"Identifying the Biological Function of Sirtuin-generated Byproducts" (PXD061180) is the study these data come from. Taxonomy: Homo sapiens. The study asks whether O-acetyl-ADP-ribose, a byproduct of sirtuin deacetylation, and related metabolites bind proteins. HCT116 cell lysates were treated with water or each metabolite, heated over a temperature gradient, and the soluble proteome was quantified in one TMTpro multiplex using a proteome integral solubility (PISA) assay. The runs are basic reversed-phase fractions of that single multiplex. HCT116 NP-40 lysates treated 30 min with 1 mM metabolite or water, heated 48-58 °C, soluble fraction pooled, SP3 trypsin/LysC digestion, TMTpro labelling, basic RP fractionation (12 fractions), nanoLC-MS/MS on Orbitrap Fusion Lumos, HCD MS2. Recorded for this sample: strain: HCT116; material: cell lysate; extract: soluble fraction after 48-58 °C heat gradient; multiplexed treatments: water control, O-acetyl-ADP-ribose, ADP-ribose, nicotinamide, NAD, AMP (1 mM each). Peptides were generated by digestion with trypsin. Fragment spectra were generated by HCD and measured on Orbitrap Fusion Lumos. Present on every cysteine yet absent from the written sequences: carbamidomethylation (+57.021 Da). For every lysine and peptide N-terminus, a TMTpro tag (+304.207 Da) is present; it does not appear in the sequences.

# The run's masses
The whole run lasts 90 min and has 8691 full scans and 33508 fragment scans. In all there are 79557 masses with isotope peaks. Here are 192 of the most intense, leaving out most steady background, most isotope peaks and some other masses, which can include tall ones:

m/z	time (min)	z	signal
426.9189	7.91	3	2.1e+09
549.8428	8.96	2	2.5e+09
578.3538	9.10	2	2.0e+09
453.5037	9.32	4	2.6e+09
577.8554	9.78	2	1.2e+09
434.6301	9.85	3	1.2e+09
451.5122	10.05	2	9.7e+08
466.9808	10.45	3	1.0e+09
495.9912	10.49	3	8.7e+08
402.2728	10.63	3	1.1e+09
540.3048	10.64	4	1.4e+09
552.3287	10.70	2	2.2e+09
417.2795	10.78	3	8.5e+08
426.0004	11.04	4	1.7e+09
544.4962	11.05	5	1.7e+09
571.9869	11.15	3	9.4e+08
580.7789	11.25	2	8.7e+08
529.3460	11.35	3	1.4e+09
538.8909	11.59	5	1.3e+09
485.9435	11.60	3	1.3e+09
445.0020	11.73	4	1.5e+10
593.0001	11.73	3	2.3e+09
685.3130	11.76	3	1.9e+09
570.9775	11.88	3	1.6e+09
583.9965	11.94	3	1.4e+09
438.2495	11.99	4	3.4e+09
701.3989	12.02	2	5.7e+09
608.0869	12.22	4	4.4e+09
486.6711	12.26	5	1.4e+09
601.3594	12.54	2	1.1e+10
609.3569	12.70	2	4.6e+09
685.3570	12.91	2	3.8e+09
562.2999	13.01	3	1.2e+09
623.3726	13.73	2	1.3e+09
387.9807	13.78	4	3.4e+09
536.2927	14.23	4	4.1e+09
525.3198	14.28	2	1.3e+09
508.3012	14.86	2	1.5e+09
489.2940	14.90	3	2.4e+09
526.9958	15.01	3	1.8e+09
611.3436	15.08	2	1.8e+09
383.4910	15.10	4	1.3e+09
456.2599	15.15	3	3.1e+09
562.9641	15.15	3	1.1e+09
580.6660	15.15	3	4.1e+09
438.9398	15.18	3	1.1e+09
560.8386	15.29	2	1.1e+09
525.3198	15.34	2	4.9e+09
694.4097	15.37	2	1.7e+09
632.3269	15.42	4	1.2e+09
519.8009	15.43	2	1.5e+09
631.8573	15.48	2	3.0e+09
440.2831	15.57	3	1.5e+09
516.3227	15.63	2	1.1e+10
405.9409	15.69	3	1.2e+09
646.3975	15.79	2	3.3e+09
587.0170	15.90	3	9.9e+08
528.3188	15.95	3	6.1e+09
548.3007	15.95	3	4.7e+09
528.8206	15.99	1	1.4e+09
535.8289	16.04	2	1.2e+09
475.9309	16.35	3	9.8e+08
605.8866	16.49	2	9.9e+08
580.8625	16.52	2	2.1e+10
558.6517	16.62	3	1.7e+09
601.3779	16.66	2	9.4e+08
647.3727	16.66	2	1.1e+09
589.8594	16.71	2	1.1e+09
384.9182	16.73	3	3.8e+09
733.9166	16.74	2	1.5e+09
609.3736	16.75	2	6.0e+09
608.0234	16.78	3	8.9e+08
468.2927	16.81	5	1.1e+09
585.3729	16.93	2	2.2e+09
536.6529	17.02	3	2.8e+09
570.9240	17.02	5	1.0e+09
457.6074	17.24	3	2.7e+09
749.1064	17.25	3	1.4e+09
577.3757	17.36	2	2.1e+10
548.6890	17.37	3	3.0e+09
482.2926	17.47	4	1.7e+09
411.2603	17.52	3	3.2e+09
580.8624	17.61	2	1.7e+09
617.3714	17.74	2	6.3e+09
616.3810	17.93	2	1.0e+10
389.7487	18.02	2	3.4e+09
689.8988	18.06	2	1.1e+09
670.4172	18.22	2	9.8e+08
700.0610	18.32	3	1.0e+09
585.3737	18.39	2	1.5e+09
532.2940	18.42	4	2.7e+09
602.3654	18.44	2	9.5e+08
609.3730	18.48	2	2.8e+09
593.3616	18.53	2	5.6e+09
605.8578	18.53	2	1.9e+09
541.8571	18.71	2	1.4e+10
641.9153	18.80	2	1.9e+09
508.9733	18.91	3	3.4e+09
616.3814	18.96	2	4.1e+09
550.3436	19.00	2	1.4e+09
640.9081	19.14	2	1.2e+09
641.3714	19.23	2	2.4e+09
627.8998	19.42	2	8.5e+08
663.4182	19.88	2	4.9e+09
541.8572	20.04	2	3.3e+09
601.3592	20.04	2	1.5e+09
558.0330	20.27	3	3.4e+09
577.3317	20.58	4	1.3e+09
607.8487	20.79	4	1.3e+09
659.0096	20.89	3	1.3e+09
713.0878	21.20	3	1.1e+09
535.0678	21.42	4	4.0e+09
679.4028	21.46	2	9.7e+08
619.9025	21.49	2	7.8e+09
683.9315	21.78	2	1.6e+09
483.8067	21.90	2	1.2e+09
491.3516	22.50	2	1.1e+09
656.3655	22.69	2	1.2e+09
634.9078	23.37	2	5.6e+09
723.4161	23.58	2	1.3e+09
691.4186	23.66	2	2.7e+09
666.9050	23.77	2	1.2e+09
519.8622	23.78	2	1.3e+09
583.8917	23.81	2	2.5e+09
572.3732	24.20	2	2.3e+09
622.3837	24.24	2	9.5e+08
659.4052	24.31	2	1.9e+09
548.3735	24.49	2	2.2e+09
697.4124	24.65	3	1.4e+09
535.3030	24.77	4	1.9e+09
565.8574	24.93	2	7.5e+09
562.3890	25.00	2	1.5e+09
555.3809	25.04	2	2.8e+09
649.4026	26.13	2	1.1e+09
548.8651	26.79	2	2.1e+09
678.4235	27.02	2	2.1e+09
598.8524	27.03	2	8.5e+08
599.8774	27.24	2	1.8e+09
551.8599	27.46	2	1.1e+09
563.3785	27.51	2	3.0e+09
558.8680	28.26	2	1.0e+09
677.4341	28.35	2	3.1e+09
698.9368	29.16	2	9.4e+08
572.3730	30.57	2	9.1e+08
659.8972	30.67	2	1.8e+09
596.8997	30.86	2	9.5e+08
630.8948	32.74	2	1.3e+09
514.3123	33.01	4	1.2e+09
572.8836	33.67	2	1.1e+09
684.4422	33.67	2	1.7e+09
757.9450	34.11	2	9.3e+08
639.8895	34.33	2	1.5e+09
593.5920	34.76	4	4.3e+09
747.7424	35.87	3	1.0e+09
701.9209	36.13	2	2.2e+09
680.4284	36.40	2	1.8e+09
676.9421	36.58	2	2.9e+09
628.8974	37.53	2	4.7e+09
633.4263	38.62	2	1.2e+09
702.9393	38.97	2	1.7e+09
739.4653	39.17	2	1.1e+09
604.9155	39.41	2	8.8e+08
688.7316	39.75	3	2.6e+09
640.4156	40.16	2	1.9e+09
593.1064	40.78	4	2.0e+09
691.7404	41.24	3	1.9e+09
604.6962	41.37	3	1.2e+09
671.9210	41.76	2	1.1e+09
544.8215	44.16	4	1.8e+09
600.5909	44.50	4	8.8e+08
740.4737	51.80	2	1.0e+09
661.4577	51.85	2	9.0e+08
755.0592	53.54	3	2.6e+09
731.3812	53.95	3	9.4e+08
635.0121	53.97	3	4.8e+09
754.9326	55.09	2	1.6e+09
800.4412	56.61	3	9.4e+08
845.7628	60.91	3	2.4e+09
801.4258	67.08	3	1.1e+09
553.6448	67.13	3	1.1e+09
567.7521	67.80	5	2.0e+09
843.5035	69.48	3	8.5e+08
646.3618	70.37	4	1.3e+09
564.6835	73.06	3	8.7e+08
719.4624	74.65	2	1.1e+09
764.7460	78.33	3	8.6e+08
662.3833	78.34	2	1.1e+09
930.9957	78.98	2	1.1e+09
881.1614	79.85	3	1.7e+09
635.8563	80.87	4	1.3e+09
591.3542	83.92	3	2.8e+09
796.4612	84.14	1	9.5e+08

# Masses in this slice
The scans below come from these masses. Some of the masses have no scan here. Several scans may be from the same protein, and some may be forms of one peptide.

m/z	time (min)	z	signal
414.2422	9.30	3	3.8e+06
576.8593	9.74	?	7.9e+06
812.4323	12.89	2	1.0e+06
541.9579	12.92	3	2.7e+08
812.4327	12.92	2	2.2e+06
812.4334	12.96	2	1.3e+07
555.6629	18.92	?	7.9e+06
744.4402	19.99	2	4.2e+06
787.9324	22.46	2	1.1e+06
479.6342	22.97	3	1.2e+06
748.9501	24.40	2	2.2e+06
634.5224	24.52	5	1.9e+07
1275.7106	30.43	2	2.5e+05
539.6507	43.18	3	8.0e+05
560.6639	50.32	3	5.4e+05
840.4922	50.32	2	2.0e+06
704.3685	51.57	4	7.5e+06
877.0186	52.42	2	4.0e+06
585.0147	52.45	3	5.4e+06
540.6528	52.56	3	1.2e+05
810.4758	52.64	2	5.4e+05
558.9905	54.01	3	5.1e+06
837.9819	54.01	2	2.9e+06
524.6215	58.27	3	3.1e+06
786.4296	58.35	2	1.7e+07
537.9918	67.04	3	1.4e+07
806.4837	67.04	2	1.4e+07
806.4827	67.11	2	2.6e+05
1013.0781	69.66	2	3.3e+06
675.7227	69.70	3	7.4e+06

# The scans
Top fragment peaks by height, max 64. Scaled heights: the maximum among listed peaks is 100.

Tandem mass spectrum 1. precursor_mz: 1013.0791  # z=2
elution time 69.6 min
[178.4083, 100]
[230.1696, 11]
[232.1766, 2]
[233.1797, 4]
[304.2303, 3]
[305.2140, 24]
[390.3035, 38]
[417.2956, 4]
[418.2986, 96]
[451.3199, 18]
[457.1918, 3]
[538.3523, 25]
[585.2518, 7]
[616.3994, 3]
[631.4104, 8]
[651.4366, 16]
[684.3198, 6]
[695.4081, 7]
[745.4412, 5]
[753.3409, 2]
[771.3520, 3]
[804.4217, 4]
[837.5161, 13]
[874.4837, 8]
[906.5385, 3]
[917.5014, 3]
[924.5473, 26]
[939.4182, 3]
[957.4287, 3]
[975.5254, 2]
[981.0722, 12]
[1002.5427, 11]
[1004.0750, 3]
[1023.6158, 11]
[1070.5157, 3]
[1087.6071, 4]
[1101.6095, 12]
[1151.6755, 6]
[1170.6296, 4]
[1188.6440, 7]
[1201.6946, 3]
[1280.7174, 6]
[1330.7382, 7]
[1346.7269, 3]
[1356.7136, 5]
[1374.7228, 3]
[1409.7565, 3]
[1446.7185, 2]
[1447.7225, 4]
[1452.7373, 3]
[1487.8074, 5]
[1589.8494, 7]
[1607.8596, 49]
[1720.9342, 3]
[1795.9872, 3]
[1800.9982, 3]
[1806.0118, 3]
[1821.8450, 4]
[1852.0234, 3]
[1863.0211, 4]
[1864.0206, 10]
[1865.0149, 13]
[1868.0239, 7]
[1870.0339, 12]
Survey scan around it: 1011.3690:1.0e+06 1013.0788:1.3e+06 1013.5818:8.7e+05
Peaks accounted for: 451.3199 y1 +K, 538.3523 y2 +S, 651.4366 y3 +L, 837.5161 y4 +W, 924.5473 y5 +S, 1023.6158 y6 +V, 1151.6755 y7 +Q, 1280.7174 y8 +E, 1409.7565 y9 +E, 1607.8596 y11 +PT, 418.2986 b1 +I, 616.3994 b3 +PT, 745.4412 b4 +E, 874.4837 b5 +E, 1002.5427 b6 +Q, 1101.6095 b7 +V, 1188.6440 b8 +S, 1374.7228 b9 +W, 1487.8074 b10 +L, 906.5385 y5-H2O, 1589.8494 y11-H2O, 1170.6296 b8-H2O, 1356.7136 b9-H2O, 390.3035 a1, 1346.7269 a9, 1004.0750 prec-H2O^2+, 457.1918 int PTEE, 585.2518 int PTEEQ, 684.3198 int PTEEQV, 305.2140 cleaved tag
Interpretation: IPTEEQVSWLSK
How sure: very strong, 99%
Could also be: none
Protein: Citrate synthase, mitochondrial (CS, O75390)

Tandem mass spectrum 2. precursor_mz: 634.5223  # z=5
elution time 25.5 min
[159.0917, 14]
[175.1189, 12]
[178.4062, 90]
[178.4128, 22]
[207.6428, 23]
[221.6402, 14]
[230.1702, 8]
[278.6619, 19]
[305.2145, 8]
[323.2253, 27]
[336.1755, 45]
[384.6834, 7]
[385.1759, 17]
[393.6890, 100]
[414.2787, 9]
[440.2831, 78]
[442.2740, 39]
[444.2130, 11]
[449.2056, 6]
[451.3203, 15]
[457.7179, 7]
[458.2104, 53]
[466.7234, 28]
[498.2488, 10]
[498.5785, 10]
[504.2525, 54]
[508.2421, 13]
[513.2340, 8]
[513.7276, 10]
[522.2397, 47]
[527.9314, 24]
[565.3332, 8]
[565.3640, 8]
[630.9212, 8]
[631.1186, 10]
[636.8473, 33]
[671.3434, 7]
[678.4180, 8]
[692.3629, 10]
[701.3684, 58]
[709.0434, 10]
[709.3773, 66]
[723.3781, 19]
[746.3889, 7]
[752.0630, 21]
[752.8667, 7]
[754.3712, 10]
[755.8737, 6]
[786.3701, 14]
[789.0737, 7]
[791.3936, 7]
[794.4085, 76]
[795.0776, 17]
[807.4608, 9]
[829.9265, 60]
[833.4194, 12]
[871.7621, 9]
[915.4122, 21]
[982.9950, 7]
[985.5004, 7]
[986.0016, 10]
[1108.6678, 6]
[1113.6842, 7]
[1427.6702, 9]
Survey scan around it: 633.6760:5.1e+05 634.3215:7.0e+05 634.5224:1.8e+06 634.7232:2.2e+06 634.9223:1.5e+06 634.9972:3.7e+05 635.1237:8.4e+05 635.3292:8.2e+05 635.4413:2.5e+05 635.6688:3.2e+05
Peaks accounted for: -
Interpretation: no confident match

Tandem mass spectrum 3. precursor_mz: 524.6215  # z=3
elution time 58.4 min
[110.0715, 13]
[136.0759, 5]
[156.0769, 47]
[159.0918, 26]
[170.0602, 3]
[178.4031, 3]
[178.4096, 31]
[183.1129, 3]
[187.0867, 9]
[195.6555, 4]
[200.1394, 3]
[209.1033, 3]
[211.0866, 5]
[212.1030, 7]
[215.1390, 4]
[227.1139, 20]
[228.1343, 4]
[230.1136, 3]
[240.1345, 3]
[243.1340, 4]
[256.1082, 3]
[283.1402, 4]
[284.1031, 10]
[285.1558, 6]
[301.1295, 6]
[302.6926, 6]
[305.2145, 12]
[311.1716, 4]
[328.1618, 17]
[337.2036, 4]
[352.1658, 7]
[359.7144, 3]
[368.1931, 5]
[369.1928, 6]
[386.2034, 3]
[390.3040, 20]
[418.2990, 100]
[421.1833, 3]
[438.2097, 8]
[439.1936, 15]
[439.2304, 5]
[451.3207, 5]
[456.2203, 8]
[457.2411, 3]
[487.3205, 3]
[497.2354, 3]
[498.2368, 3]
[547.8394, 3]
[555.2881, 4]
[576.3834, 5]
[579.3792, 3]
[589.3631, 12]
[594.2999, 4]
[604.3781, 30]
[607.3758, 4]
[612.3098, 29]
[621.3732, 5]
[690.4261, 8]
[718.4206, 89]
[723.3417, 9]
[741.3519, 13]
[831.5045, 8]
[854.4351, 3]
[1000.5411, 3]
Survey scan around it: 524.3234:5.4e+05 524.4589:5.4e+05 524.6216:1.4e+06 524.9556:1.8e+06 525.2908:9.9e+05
Peaks accounted for: 156.0769 y1 +H, 227.1139 y2 +A, 328.1618 y3 +T, 456.2203 y4 +Q, 555.2881 y5 +V, 612.3098 y6 +G, 741.3519 y7 +E, 854.4351 y8 +L, 418.2990 b1 +I, 604.3781 b2 +W, 718.4206 b3 +N, 831.5045 b4 +L, 209.1033 y2-H2O, 438.2097 y4-H2O, 439.1936 y4-NH3, 594.2999 y6-H2O, 723.3417 y7-H2O, 1000.5411 b6-NH3, 390.3040 a1, 576.3834 a2, 690.4261 a3, 200.1394 int NL-CO, 212.1030 int QT-H2O, 215.1390 int LE-CO, 228.1343 int NL, 230.1136 int QT, 243.1340 int LE, 285.1558 int GVQ, 301.1295 int WN, 386.2034 int GVQT, 110.0715 immonium H, 159.0918 immonium W, 305.2145 cleaved tag
Interpretation: IWNLEGVQTAH
How sure: very strong, 99%
Could also be: none
Protein: Nucleoporin Nup37 (NUP37, Q8NFH4)

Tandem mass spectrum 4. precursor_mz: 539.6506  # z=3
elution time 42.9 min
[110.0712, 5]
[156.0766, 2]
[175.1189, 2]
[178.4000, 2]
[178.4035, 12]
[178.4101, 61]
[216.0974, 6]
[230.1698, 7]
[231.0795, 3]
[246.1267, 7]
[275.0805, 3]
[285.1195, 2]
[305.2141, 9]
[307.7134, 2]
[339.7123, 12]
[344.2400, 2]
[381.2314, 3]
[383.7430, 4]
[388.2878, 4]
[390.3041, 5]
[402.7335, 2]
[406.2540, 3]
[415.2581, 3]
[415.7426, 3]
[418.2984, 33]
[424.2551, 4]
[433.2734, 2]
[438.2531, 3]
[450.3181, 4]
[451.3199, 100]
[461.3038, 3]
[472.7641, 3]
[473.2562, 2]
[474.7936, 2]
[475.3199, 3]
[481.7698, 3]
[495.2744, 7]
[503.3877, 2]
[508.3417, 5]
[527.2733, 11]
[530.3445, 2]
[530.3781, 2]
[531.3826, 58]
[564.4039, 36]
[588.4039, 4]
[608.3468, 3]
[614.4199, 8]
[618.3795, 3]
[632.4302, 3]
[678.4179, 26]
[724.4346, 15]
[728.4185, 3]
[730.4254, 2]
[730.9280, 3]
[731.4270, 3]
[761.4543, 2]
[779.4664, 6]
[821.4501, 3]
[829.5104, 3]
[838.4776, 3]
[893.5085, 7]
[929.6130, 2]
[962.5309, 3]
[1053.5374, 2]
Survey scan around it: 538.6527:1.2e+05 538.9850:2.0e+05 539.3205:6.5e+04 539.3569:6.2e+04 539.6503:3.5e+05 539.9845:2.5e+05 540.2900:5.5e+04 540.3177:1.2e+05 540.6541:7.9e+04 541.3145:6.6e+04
Peaks accounted for: 451.3199 y1 +K, 564.4039 y2 +I, 724.4346 y3 +C, 838.4776 y4 +N, 418.2984 b1 +L, 531.3826 b2 +L, 678.4179 b3 +M(ox), 779.4664 b4 +T, 893.5085 b5 +N, 1053.5374 b6 +C, 821.4501 y4-NH3, 614.4199 b3-CH4SO, 761.4543 b4-H2O, 829.5104 b5-CH4SO, 390.3041 a1, 503.3877 a2, 216.0974 int TN, 275.0805 int NC, 305.2141 cleaved tag
Interpretation: LLM(ox)TNCIK
How sure: very strong, 99%
Could also be: none
Protein: AP-1 complex subunit gamma-1 (AP1G1, O43747)

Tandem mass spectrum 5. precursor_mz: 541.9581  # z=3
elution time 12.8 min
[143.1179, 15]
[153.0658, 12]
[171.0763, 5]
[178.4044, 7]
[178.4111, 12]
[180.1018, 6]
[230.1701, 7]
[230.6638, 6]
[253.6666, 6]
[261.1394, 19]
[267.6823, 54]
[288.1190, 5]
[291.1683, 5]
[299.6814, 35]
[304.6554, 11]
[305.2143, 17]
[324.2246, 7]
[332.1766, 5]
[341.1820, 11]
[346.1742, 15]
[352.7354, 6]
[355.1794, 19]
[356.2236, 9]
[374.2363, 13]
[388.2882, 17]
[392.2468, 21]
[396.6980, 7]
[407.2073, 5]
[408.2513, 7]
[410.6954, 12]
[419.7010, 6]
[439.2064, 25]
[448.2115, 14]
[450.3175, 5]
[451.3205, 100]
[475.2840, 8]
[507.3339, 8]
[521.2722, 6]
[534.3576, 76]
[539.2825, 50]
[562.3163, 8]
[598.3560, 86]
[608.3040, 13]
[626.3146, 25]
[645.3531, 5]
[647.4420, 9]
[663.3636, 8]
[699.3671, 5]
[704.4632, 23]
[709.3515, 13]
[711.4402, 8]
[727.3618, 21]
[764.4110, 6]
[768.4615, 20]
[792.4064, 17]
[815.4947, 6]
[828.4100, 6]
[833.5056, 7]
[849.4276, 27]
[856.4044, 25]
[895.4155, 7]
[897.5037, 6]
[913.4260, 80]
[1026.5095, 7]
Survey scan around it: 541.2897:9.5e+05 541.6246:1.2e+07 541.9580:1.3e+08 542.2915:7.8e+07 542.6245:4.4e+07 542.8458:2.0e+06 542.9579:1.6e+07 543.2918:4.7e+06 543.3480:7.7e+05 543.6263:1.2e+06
Peaks accounted for: 451.3205 y1 +K, 598.3560 y2 +M(ox), 299.6814 y2^2+, 711.4402 y3 +L, 356.2236 y3^2+, 768.4615 y4 +G, 897.5037 y5 +E, 392.2468 b1 +S, 539.2825 b2 +M(ox), 626.3146 b3 +S, 727.3618 b4 +T, 856.4044 b5 +E, 913.4260 b6 +G, 1026.5095 b7 +L, 534.3576 y2-CH4SO, 267.6823 y2-CH4SO^2+, 291.1683 y2-NH3^2+, 647.4420 y3-CH4SO, 324.2246 y3-CH4SO^2+, 704.4632 y4-CH4SO, 833.5056 y5-CH4SO, 475.2840 b2-CH4SO, 521.2722 b2-H2O, 562.3163 b3-CH4SO, 608.3040 b3-H2O, 663.3636 b4-CH4SO, 709.3515 b4-H2O, 792.4064 b5-CH4SO, 849.4276 b6-CH4SO, 895.4155 b6-H2O, 699.3671 a4, 828.4100 a5, 288.1190 int TEG, 305.2143 cleaved tag
Interpretation: SM(ox)STEGLM(ox)K
How sure: very strong, 99%
Could also be: none
Protein: Citrate synthase, mitochondrial (CS, O75390)

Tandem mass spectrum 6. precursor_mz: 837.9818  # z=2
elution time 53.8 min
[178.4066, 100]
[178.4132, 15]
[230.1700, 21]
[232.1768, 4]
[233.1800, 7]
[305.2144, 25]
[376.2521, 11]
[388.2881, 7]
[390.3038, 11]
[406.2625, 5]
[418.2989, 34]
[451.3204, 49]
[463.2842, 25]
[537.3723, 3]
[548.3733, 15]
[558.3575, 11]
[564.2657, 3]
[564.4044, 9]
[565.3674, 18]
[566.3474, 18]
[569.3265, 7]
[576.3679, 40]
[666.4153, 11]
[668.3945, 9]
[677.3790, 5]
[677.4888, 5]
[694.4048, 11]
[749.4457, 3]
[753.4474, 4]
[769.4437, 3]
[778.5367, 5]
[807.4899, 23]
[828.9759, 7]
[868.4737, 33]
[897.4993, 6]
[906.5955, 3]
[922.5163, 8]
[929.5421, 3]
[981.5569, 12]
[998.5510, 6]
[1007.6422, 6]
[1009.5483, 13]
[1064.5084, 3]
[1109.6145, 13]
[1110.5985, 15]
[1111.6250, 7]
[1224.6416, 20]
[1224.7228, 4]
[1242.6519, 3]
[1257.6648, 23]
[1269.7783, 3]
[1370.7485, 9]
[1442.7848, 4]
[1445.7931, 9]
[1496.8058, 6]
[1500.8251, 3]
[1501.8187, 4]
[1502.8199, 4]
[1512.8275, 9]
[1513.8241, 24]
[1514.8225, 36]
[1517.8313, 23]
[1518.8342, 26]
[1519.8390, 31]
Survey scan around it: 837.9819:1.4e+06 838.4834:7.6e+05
Peaks accounted for: 451.3204 y1 +K, 566.3474 y2 +D, 694.4048 y3 +Q, 807.4899 y4 +L, 922.5163 y5 +D, 1009.5483 y6 +S, 1110.5985 y7 +T, 1257.6648 y8 +F, 418.2989 b1 +L, 565.3674 b2 +F, 666.4153 b3 +T, 753.4474 b4 +S, 868.4737 b5 +D, 981.5569 b6 +L, 1109.6145 b7 +Q, 1224.6416 b8 +D, 677.3790 y3-NH3, 390.3038 a1, 537.3723 a2, 828.9759 prec-H2O^2+, 305.2144 cleaved tag
Interpretation: LFTSDLQDK
How sure: very strong, 99%
Could also be: none
Protein: Nucleoporin Nup37 (NUP37, Q8NFH4)

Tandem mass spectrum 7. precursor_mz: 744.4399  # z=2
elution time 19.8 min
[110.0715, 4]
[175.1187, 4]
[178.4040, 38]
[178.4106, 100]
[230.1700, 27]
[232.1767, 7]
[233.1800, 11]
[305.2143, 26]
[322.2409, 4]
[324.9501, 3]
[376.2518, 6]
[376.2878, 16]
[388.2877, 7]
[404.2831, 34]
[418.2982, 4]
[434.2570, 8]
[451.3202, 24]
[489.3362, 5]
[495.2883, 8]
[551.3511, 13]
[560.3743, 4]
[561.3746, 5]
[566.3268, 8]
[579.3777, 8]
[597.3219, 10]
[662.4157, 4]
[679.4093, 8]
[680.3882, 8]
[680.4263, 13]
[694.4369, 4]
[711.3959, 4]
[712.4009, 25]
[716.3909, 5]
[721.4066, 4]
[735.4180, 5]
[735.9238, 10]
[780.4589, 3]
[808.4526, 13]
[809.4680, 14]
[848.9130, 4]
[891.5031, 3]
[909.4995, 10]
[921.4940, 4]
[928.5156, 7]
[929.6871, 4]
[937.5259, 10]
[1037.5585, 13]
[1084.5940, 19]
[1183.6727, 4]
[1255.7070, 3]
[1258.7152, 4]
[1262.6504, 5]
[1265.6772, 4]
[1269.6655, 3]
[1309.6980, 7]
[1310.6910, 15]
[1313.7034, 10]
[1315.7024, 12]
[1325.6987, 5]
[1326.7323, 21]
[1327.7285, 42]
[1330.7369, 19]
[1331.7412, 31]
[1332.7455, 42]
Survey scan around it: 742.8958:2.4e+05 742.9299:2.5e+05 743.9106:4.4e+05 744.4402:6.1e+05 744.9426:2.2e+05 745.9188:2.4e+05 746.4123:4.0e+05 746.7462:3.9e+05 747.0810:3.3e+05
Peaks accounted for: 451.3202 y1 +K, 579.3777 y2 +Q, 680.4263 y3 +T, 809.4680 y4 +E, 937.5259 y5 +Q, 1084.5940 y6 +F, 404.2831 b1 +V, 551.3511 b2 +F, 679.4093 b3 +Q, 808.4526 b4 +E, 909.4995 b5 +T, 1037.5585 b6 +Q, 662.4157 y3-H2O, 376.2878 a1, 780.4589 a4, 735.9238 prec-NH3^2+, 305.2143 cleaved tag
Interpretation: VFQETQK
How sure: very strong, 99%
Could also be: none
Protein: Small ribosomal subunit protein uS15m (MRPS15, P82914)

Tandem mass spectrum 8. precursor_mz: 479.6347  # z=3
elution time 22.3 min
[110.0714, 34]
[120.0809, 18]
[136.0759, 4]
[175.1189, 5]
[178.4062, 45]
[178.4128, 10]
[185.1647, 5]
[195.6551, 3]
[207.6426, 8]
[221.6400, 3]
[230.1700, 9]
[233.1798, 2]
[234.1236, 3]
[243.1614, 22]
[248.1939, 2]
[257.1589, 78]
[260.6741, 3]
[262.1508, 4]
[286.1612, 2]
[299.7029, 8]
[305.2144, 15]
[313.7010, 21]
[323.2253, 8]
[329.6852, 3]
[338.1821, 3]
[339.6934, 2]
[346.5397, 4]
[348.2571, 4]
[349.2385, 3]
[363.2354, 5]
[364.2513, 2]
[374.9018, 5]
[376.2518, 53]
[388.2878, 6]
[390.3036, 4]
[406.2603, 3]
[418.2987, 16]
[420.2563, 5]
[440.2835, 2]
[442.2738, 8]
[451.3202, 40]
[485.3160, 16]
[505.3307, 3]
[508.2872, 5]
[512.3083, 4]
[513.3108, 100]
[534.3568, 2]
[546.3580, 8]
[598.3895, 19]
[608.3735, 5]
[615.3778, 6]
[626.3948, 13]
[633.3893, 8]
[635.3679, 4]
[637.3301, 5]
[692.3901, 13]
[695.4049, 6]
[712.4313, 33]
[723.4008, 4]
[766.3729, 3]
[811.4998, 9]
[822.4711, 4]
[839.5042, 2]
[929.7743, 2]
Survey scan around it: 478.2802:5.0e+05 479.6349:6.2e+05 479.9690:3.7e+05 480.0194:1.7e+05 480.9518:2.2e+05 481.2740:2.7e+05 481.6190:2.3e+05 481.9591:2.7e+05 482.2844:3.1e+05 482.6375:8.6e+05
Peaks accounted for: 451.3202 y1 +K, 598.3895 y2 +F, 712.4313 y3 +N, 811.4998 y4 +V, 376.2518 b1 +A, 513.3108 b2 +H, 257.1589 b2^2+, 626.3948 b3 +L, 313.7010 b3^2+, 363.2354 b4^2+ +V, 839.5042 b5 +N, 420.2563 b5^2+, 695.4049 y3-NH3, 348.2571 a1, 485.3160 a2, 110.0714 immonium H, 120.0809 immonium F, 305.2144 cleaved tag
Interpretation: AHLVNFK
How sure: weak, 45%
Could also be: ALHVNFK (very weak, 30%); none of these (very weak, 25%)

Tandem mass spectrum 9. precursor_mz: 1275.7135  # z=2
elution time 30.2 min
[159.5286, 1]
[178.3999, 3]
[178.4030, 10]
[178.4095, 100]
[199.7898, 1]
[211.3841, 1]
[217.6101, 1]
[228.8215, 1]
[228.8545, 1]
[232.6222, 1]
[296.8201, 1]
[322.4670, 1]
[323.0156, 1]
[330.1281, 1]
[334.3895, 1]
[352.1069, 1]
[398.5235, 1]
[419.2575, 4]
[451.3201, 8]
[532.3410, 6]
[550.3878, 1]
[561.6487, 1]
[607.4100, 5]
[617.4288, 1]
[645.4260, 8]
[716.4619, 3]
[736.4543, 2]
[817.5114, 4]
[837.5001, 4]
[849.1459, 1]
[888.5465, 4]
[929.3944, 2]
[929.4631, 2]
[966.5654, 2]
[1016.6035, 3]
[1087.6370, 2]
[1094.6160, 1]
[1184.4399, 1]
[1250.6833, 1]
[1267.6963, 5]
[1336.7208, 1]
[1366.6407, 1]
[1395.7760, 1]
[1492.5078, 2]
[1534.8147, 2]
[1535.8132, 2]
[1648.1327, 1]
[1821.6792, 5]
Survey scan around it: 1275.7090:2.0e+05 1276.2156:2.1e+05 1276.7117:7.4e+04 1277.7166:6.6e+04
Peaks accounted for: 451.3201 y1 +K, 550.3878 y2 +V, 607.4100 y3 +G, 736.4543 y4 +E, 837.5001 y5 +T, 1534.8147 y11, 419.2575 b1 +N, 532.3410 b2 +L, 645.4260 b3 +I, 716.4619 b4 +A, 817.5114 b5 +T, 888.5465 b6 +A, 1016.6035 b7 +Q, 1087.6370 b8 +A, 617.4288 a3, 1535.8132 y11 M+1
Interpretation: NLIATAQAQNQQQTEGVK
How sure: very strong, 99%
Could also be: none
Protein: STAGA complex 65 subunit gamma (SUPT7L, O94864)

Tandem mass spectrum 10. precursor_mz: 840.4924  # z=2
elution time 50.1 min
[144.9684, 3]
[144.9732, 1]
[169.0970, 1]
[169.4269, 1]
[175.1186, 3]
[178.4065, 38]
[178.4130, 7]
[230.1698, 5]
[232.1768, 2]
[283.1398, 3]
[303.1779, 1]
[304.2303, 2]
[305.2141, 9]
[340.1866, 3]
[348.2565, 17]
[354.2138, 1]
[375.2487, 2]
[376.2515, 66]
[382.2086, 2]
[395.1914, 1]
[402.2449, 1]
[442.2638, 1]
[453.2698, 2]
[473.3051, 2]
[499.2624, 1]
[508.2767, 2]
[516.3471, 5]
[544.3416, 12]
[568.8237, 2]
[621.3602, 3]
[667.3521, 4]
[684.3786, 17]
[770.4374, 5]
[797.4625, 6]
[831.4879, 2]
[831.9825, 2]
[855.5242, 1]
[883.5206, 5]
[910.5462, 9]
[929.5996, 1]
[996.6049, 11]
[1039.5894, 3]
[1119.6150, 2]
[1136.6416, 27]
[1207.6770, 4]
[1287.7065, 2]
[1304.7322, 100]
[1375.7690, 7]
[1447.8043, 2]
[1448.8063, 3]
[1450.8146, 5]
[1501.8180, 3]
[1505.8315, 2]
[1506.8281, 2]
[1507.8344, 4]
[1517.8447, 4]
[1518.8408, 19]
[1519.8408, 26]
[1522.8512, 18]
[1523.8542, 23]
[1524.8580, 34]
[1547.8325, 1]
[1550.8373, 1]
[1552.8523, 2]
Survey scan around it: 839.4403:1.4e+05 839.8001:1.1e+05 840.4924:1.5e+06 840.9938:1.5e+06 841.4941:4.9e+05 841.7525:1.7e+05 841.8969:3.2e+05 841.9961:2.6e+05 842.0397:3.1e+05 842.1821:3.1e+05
Peaks accounted for: 175.1186 y1 +R, 303.1779 y3 +AG, 402.2449 y4 +V, 684.3786 y7 +PAN, 797.4625 y8 +L, 910.5462 y9 +L, 1039.5894 y10 +E, 1136.6416 y11 +P, 568.8237 y11^2+, 1207.6770 y12 +A, 1304.7322 y13 +P, 376.2515 b1 +A, 473.3051 b2 +P, 544.3416 b3 +A, 770.4374 b5 +PE, 883.5206 b6 +L, 996.6049 b7 +L, 499.2624 y5-NH3, 667.3521 y7-NH3, 1119.6150 y11-NH3, 1287.7065 y13-NH3, 348.2565 a1, 516.3471 a3, 855.5242 a6, 831.4879 prec-H2O^2+, 831.9825 prec-NH3^2+, 169.0970 int PA, 283.1398 int PAN, 340.1866 int PEL, 382.2086 int PANV, 395.1914 int PAPE, 453.2698 int PELL, 508.2767 int PAPEL, 621.3602 int PAPELL, 305.2141 cleaved tag
Interpretation: APAPELLPANVAGR
How sure: very strong, 99%
Could also be: none
Protein: tRNA-splicing endonuclease subunit Sen54 (TSEN54, Q7Z6J9)

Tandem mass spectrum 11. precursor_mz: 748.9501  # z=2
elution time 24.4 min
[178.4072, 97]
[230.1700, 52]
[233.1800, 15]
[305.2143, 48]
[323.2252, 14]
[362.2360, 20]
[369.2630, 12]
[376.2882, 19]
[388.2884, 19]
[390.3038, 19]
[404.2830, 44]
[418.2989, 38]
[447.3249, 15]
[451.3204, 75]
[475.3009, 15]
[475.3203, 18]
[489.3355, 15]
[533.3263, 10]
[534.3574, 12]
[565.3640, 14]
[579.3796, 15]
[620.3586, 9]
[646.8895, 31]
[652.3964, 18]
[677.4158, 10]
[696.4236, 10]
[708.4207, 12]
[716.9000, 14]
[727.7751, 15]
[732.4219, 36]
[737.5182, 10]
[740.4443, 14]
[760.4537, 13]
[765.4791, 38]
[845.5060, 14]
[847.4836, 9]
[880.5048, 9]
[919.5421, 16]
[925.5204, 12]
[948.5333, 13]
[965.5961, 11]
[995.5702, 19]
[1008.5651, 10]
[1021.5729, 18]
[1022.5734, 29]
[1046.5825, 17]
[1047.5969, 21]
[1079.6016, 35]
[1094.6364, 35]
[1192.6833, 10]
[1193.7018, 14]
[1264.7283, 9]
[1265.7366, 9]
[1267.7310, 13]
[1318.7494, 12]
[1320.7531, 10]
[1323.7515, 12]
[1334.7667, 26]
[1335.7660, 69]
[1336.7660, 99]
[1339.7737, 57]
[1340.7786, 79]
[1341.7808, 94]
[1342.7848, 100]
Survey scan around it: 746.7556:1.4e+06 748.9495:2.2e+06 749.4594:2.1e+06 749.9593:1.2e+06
Peaks accounted for: 451.3204 y1 +K, 565.3640 y2 +N, 652.3964 y3 +S, 765.4791 y4 +L, 880.5048 y5 +D, 1008.5651 y6 +Q, 1079.6016 y7 +A, 418.2989 b1 +I, 489.3355 b2 +A, 732.4219 b4 +QD, 845.5060 b5 +L, 1046.5825 b7 +SN, 390.3038 a1, 740.4443 prec-NH3^2+, 305.2143 cleaved tag
Interpretation: IAQDLSNK
How sure: very strong, 99%
Could also be: none
Protein: Ubiquitin-associated protein 2 (UBAP2, Q5T6F2)

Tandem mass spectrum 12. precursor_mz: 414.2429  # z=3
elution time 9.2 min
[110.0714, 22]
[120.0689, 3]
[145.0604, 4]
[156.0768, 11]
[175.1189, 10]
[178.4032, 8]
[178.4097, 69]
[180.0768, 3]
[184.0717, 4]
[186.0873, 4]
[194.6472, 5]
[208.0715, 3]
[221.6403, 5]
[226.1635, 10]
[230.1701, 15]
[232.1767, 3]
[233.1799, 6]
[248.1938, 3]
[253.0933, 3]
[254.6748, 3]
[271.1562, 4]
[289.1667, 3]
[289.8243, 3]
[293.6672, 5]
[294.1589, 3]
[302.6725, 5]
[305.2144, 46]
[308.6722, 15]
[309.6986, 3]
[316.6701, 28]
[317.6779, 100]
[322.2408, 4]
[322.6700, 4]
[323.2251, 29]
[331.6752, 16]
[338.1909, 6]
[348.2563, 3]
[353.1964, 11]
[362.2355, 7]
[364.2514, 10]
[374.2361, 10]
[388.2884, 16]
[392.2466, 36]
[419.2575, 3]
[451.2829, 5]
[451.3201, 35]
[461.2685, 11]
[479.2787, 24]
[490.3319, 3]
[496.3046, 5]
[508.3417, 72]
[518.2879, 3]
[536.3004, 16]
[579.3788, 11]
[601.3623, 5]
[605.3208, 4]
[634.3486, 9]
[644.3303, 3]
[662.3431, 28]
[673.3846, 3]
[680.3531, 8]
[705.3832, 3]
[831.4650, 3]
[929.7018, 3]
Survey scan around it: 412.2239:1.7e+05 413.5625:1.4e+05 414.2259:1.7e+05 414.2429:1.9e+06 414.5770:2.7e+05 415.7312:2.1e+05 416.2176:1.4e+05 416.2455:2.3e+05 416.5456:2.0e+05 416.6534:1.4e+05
Peaks accounted for: 451.3201 y1 +K, 226.1635 y1^2+, 508.3417 y2 +G, 254.6748 y2^2+, 579.3788 y3 +A, 362.2355 b1 +G, 605.3208 b3 +QD, 662.3431 b4 +G, 490.3319 y2-H2O, 644.3303 b4-H2O, 634.3486 a4, 186.0873 int GAG, 305.2144 cleaved tag
Interpretation: GQDGAGK
How sure: weak, 50%
Could also be: none of these (weak, 50%)
Protein: Probable protein phosphatase 1N (PPM1N, Q8N819), if the peptide is right

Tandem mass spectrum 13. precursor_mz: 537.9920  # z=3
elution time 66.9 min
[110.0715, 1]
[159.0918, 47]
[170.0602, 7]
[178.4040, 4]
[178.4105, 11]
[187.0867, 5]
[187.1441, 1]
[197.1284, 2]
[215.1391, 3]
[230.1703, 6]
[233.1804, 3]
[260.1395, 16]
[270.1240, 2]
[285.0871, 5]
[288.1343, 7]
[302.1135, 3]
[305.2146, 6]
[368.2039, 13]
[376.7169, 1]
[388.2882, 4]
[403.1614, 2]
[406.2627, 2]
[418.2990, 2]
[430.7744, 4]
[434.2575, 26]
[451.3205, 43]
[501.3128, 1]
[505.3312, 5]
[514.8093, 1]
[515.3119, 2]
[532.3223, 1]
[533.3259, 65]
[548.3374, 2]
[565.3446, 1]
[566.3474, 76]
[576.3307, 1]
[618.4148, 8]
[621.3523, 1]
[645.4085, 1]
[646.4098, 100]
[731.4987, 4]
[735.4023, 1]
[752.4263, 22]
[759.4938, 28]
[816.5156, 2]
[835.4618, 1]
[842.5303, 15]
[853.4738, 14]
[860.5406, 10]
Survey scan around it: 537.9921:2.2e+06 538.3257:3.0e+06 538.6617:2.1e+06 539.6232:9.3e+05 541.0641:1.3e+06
Peaks accounted for: 451.3205 y1 +K, 566.3474 y2 +D, 752.4263 y3 +W, 376.7169 y3^2+, 853.4738 y4 +T, 434.2575 b1 +E, 533.3259 b2 +V, 646.4098 b3 +L, 759.4938 b4 +I, 860.5406 b5 +T, 548.3374 y2-H2O, 735.4023 y3-NH3, 368.2039 y3-NH3^2+, 835.4618 y4-H2O, 515.3119 b2-H2O, 842.5303 b5-H2O, 406.2627 a1, 505.3312 a2, 618.4148 a3, 731.4987 a4, 187.1441 int IT-CO, 197.1284 int IT-H2O, 215.1391 int IT, 260.1395 int TW-CO, 270.1240 int TW-H2O, 288.1343 int TW, 302.1135 int WD, 403.1614 int TWD, 159.0918 immonium W, 305.2146 cleaved tag
Interpretation: EVLITWDK
How sure: very strong, 99%
Could also be: none
Protein: TBC1 domain family member 4 (TBC1D4, O60343)

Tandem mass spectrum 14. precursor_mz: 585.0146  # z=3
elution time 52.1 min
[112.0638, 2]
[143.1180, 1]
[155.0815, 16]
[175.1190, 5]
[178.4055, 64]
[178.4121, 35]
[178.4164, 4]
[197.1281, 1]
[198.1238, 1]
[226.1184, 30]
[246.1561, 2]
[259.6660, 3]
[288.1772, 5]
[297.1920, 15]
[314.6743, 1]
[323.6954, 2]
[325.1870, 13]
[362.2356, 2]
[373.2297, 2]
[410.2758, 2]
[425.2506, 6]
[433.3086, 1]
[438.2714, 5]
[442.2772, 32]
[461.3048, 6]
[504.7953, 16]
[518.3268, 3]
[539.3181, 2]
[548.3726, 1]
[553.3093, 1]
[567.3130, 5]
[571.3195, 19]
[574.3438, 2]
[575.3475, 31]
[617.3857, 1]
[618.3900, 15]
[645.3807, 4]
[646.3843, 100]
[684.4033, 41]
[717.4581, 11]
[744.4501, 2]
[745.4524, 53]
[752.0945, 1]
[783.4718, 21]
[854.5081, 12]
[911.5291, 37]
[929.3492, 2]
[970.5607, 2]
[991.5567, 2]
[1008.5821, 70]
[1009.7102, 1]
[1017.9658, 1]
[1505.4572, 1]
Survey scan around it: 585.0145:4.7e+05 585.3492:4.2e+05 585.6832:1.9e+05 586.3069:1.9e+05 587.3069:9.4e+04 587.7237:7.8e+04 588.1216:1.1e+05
Peaks accounted for: 175.1190 y1 +R, 246.1561 y2 +A, 442.2772 y4 +PV, 571.3195 y5 +E, 684.4033 y6 +L, 783.4718 y7 +V, 854.5081 y8 +A, 911.5291 y9 +G, 1008.5821 y10 +P, 504.7953 y10^2+, 362.2356 b1 +G, 461.3048 b2 +V, 518.3268 b3 +G, 575.3475 b4 +G, 646.3843 b5 +A, 745.4524 b6 +V, 970.5607 b9 +PGA, 425.2506 y4-NH3, 553.3093 y5-H2O, 991.5567 y10-NH3, 433.3086 a2, 618.3900 a5, 717.4581 a6, 155.0815 int PG, 197.1281 int VP, 226.1184 int PGA, 325.1870 int GAVP, 438.2714 int PGAVL, 567.3130 int PGAVLE
Interpretation: GVGGAVPGAVLEPVAR
How sure: very strong, 99%
Could also be: none
Protein: Plakophilin-3 (PKP3, Q9Y446)

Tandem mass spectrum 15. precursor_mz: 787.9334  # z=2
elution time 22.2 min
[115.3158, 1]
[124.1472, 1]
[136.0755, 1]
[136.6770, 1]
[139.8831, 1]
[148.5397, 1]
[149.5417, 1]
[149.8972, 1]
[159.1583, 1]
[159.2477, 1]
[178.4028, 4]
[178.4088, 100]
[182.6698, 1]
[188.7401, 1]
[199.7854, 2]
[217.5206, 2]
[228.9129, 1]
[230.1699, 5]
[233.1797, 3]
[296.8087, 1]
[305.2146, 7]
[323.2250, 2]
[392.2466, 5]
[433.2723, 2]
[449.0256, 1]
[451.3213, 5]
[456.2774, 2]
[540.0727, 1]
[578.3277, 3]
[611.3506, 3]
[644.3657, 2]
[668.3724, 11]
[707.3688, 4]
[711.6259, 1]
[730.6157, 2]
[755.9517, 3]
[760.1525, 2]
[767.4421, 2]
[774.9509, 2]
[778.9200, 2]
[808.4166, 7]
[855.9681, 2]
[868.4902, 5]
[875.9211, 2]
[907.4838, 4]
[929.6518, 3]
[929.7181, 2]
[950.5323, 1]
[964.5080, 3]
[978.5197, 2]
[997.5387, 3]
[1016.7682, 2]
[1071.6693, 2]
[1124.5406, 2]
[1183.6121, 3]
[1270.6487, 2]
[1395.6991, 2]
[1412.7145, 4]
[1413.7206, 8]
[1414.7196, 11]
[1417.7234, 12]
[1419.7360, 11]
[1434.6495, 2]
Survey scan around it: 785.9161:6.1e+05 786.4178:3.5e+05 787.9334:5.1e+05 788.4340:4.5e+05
Peaks accounted for: 451.3213 y1 +K, 611.3506 y2 +C, 668.3724 y3 +G, 767.4421 y4 +V, 868.4902 y5 +T, 997.5387 y6 +E, 1183.6121 y7 +W, 392.2466 b1 +S, 578.3277 b2 +W, 707.3688 b3 +E, 808.4166 b4 +T, 907.4838 b5 +V, 964.5080 b6 +G, 1124.5406 b7 +C, 778.9200 prec-H2O^2+, 305.2146 cleaved tag
Interpretation: SWETVGCK
How sure: strong, 90%
Could also be: none
Protein: Ubiquitin-associated protein 2 (UBAP2, Q5T6F2)

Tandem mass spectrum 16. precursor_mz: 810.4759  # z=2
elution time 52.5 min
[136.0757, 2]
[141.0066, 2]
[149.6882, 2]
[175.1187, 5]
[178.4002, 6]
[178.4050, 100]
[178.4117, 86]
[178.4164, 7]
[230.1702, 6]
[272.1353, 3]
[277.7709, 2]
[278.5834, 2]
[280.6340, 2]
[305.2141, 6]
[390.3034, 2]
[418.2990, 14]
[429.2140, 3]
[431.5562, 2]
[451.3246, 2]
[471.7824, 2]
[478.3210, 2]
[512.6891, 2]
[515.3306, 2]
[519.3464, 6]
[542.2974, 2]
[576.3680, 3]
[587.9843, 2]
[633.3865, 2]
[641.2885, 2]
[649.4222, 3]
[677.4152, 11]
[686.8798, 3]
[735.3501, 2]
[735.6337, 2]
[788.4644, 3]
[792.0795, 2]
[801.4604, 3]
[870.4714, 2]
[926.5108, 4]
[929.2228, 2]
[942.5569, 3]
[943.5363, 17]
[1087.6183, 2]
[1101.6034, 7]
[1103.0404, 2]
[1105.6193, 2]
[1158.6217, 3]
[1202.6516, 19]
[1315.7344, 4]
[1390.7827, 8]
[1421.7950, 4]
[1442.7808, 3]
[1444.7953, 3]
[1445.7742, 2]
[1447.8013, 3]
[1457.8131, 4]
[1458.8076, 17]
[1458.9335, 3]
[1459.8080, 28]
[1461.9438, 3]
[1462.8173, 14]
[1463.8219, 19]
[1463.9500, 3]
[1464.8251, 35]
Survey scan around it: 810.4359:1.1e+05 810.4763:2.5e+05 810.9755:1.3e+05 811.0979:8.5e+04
Peaks accounted for: 175.1187 y1 +R, 515.3306 y4 +LIN, 943.5363 y8, 1101.6034 y10 +GT, 1202.6516 y11 +T, 418.2990 b1 +L, 519.3464 b2 +T, 576.3680 b3 +G, 677.4152 b4 +T, 942.5569 b7 +PPA, 1105.6193 b8 +Y, 272.1353 y2-NH3, 926.5108 y8-NH3, 542.2974 y10-H2O^2+, 1087.6183 b8-H2O, 390.3034 a1, 649.4222 a4, 429.2140 int PPAY, 136.0757 immonium Y, 305.2141 cleaved tag
Interpretation: LTGTPPAYLINR
How sure: very strong, 99%
Could also be: none
Protein: Isoform CSBP1 of Mitogen-activated protein kinase 14 (MAPK14, Q16539-2)

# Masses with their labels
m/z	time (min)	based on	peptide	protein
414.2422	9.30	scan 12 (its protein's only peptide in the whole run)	GQDGAGK (uncertain)	PPM1N, if the peptide is right (rests on one peptide)
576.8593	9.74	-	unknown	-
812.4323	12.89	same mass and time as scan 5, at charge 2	SM(ox)STEGLM(ox)K	CS
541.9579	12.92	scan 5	SM(ox)STEGLM(ox)K	CS
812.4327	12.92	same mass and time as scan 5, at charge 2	SM(ox)STEGLM(ox)K	CS
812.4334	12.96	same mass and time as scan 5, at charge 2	SM(ox)STEGLM(ox)K	CS
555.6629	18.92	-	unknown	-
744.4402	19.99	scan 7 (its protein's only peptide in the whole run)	VFQETQK	MRPS15 (rests on one peptide)
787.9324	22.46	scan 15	SWETVGCK	UBAP2
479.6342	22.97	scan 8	AHLVNFK (only a guess)	-
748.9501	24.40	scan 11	IAQDLSNK	UBAP2
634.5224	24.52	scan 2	unknown	-
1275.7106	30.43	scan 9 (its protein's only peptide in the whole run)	NLIATAQAQNQQQTEGVK	SUPT7L (rests on one peptide)
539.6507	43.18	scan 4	LLM(ox)TNCIK	AP1G1
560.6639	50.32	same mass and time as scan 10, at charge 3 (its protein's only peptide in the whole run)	APAPELLPANVAGR	TSEN54 (rests on one peptide)
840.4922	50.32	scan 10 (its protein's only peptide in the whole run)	APAPELLPANVAGR	TSEN54 (rests on one peptide)
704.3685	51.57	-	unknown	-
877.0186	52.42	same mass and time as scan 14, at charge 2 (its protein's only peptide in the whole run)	GVGGAVPGAVLEPVAR	PKP3 (rests on one peptide)
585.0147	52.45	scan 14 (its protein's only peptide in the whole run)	GVGGAVPGAVLEPVAR	PKP3 (rests on one peptide)
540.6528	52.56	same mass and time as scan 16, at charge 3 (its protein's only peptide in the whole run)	LTGTPPAYLINR	MAPK14 (rests on one peptide)
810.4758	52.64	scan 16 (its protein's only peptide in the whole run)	LTGTPPAYLINR	MAPK14 (rests on one peptide)
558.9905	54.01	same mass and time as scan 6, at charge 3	LFTSDLQDK	NUP37
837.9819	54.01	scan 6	LFTSDLQDK	NUP37
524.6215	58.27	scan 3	IWNLEGVQTAH	NUP37
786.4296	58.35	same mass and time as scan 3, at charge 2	IWNLEGVQTAH	NUP37
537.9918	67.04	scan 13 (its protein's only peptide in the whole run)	EVLITWDK	TBC1D4 (rests on one peptide)
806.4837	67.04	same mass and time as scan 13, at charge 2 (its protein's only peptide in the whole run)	EVLITWDK	TBC1D4 (rests on one peptide)
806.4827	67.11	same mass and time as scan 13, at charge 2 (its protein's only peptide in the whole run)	EVLITWDK	TBC1D4 (rests on one peptide)
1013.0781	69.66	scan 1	IPTEEQVSWLSK	CS
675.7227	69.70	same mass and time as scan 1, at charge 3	IPTEEQVSWLSK	CS

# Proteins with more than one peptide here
- Scans 1 and 5: 2 peptides of Citrate synthase, mitochondrial (CS, O75390). These scans cover residues 128-139 and 451-459 of its 466 residues.
- Scans 3 and 6: 2 peptides of Nucleoporin Nup37 (NUP37, Q8NFH4). These scans cover residues 106-114 and 151-161 of its 326 residues.
- Scans 11 and 15: 2 peptides of Ubiquitin-associated protein 2 (UBAP2, Q5T6F2). These scans cover residues 98-105 and 235-242 of its 1119 residues.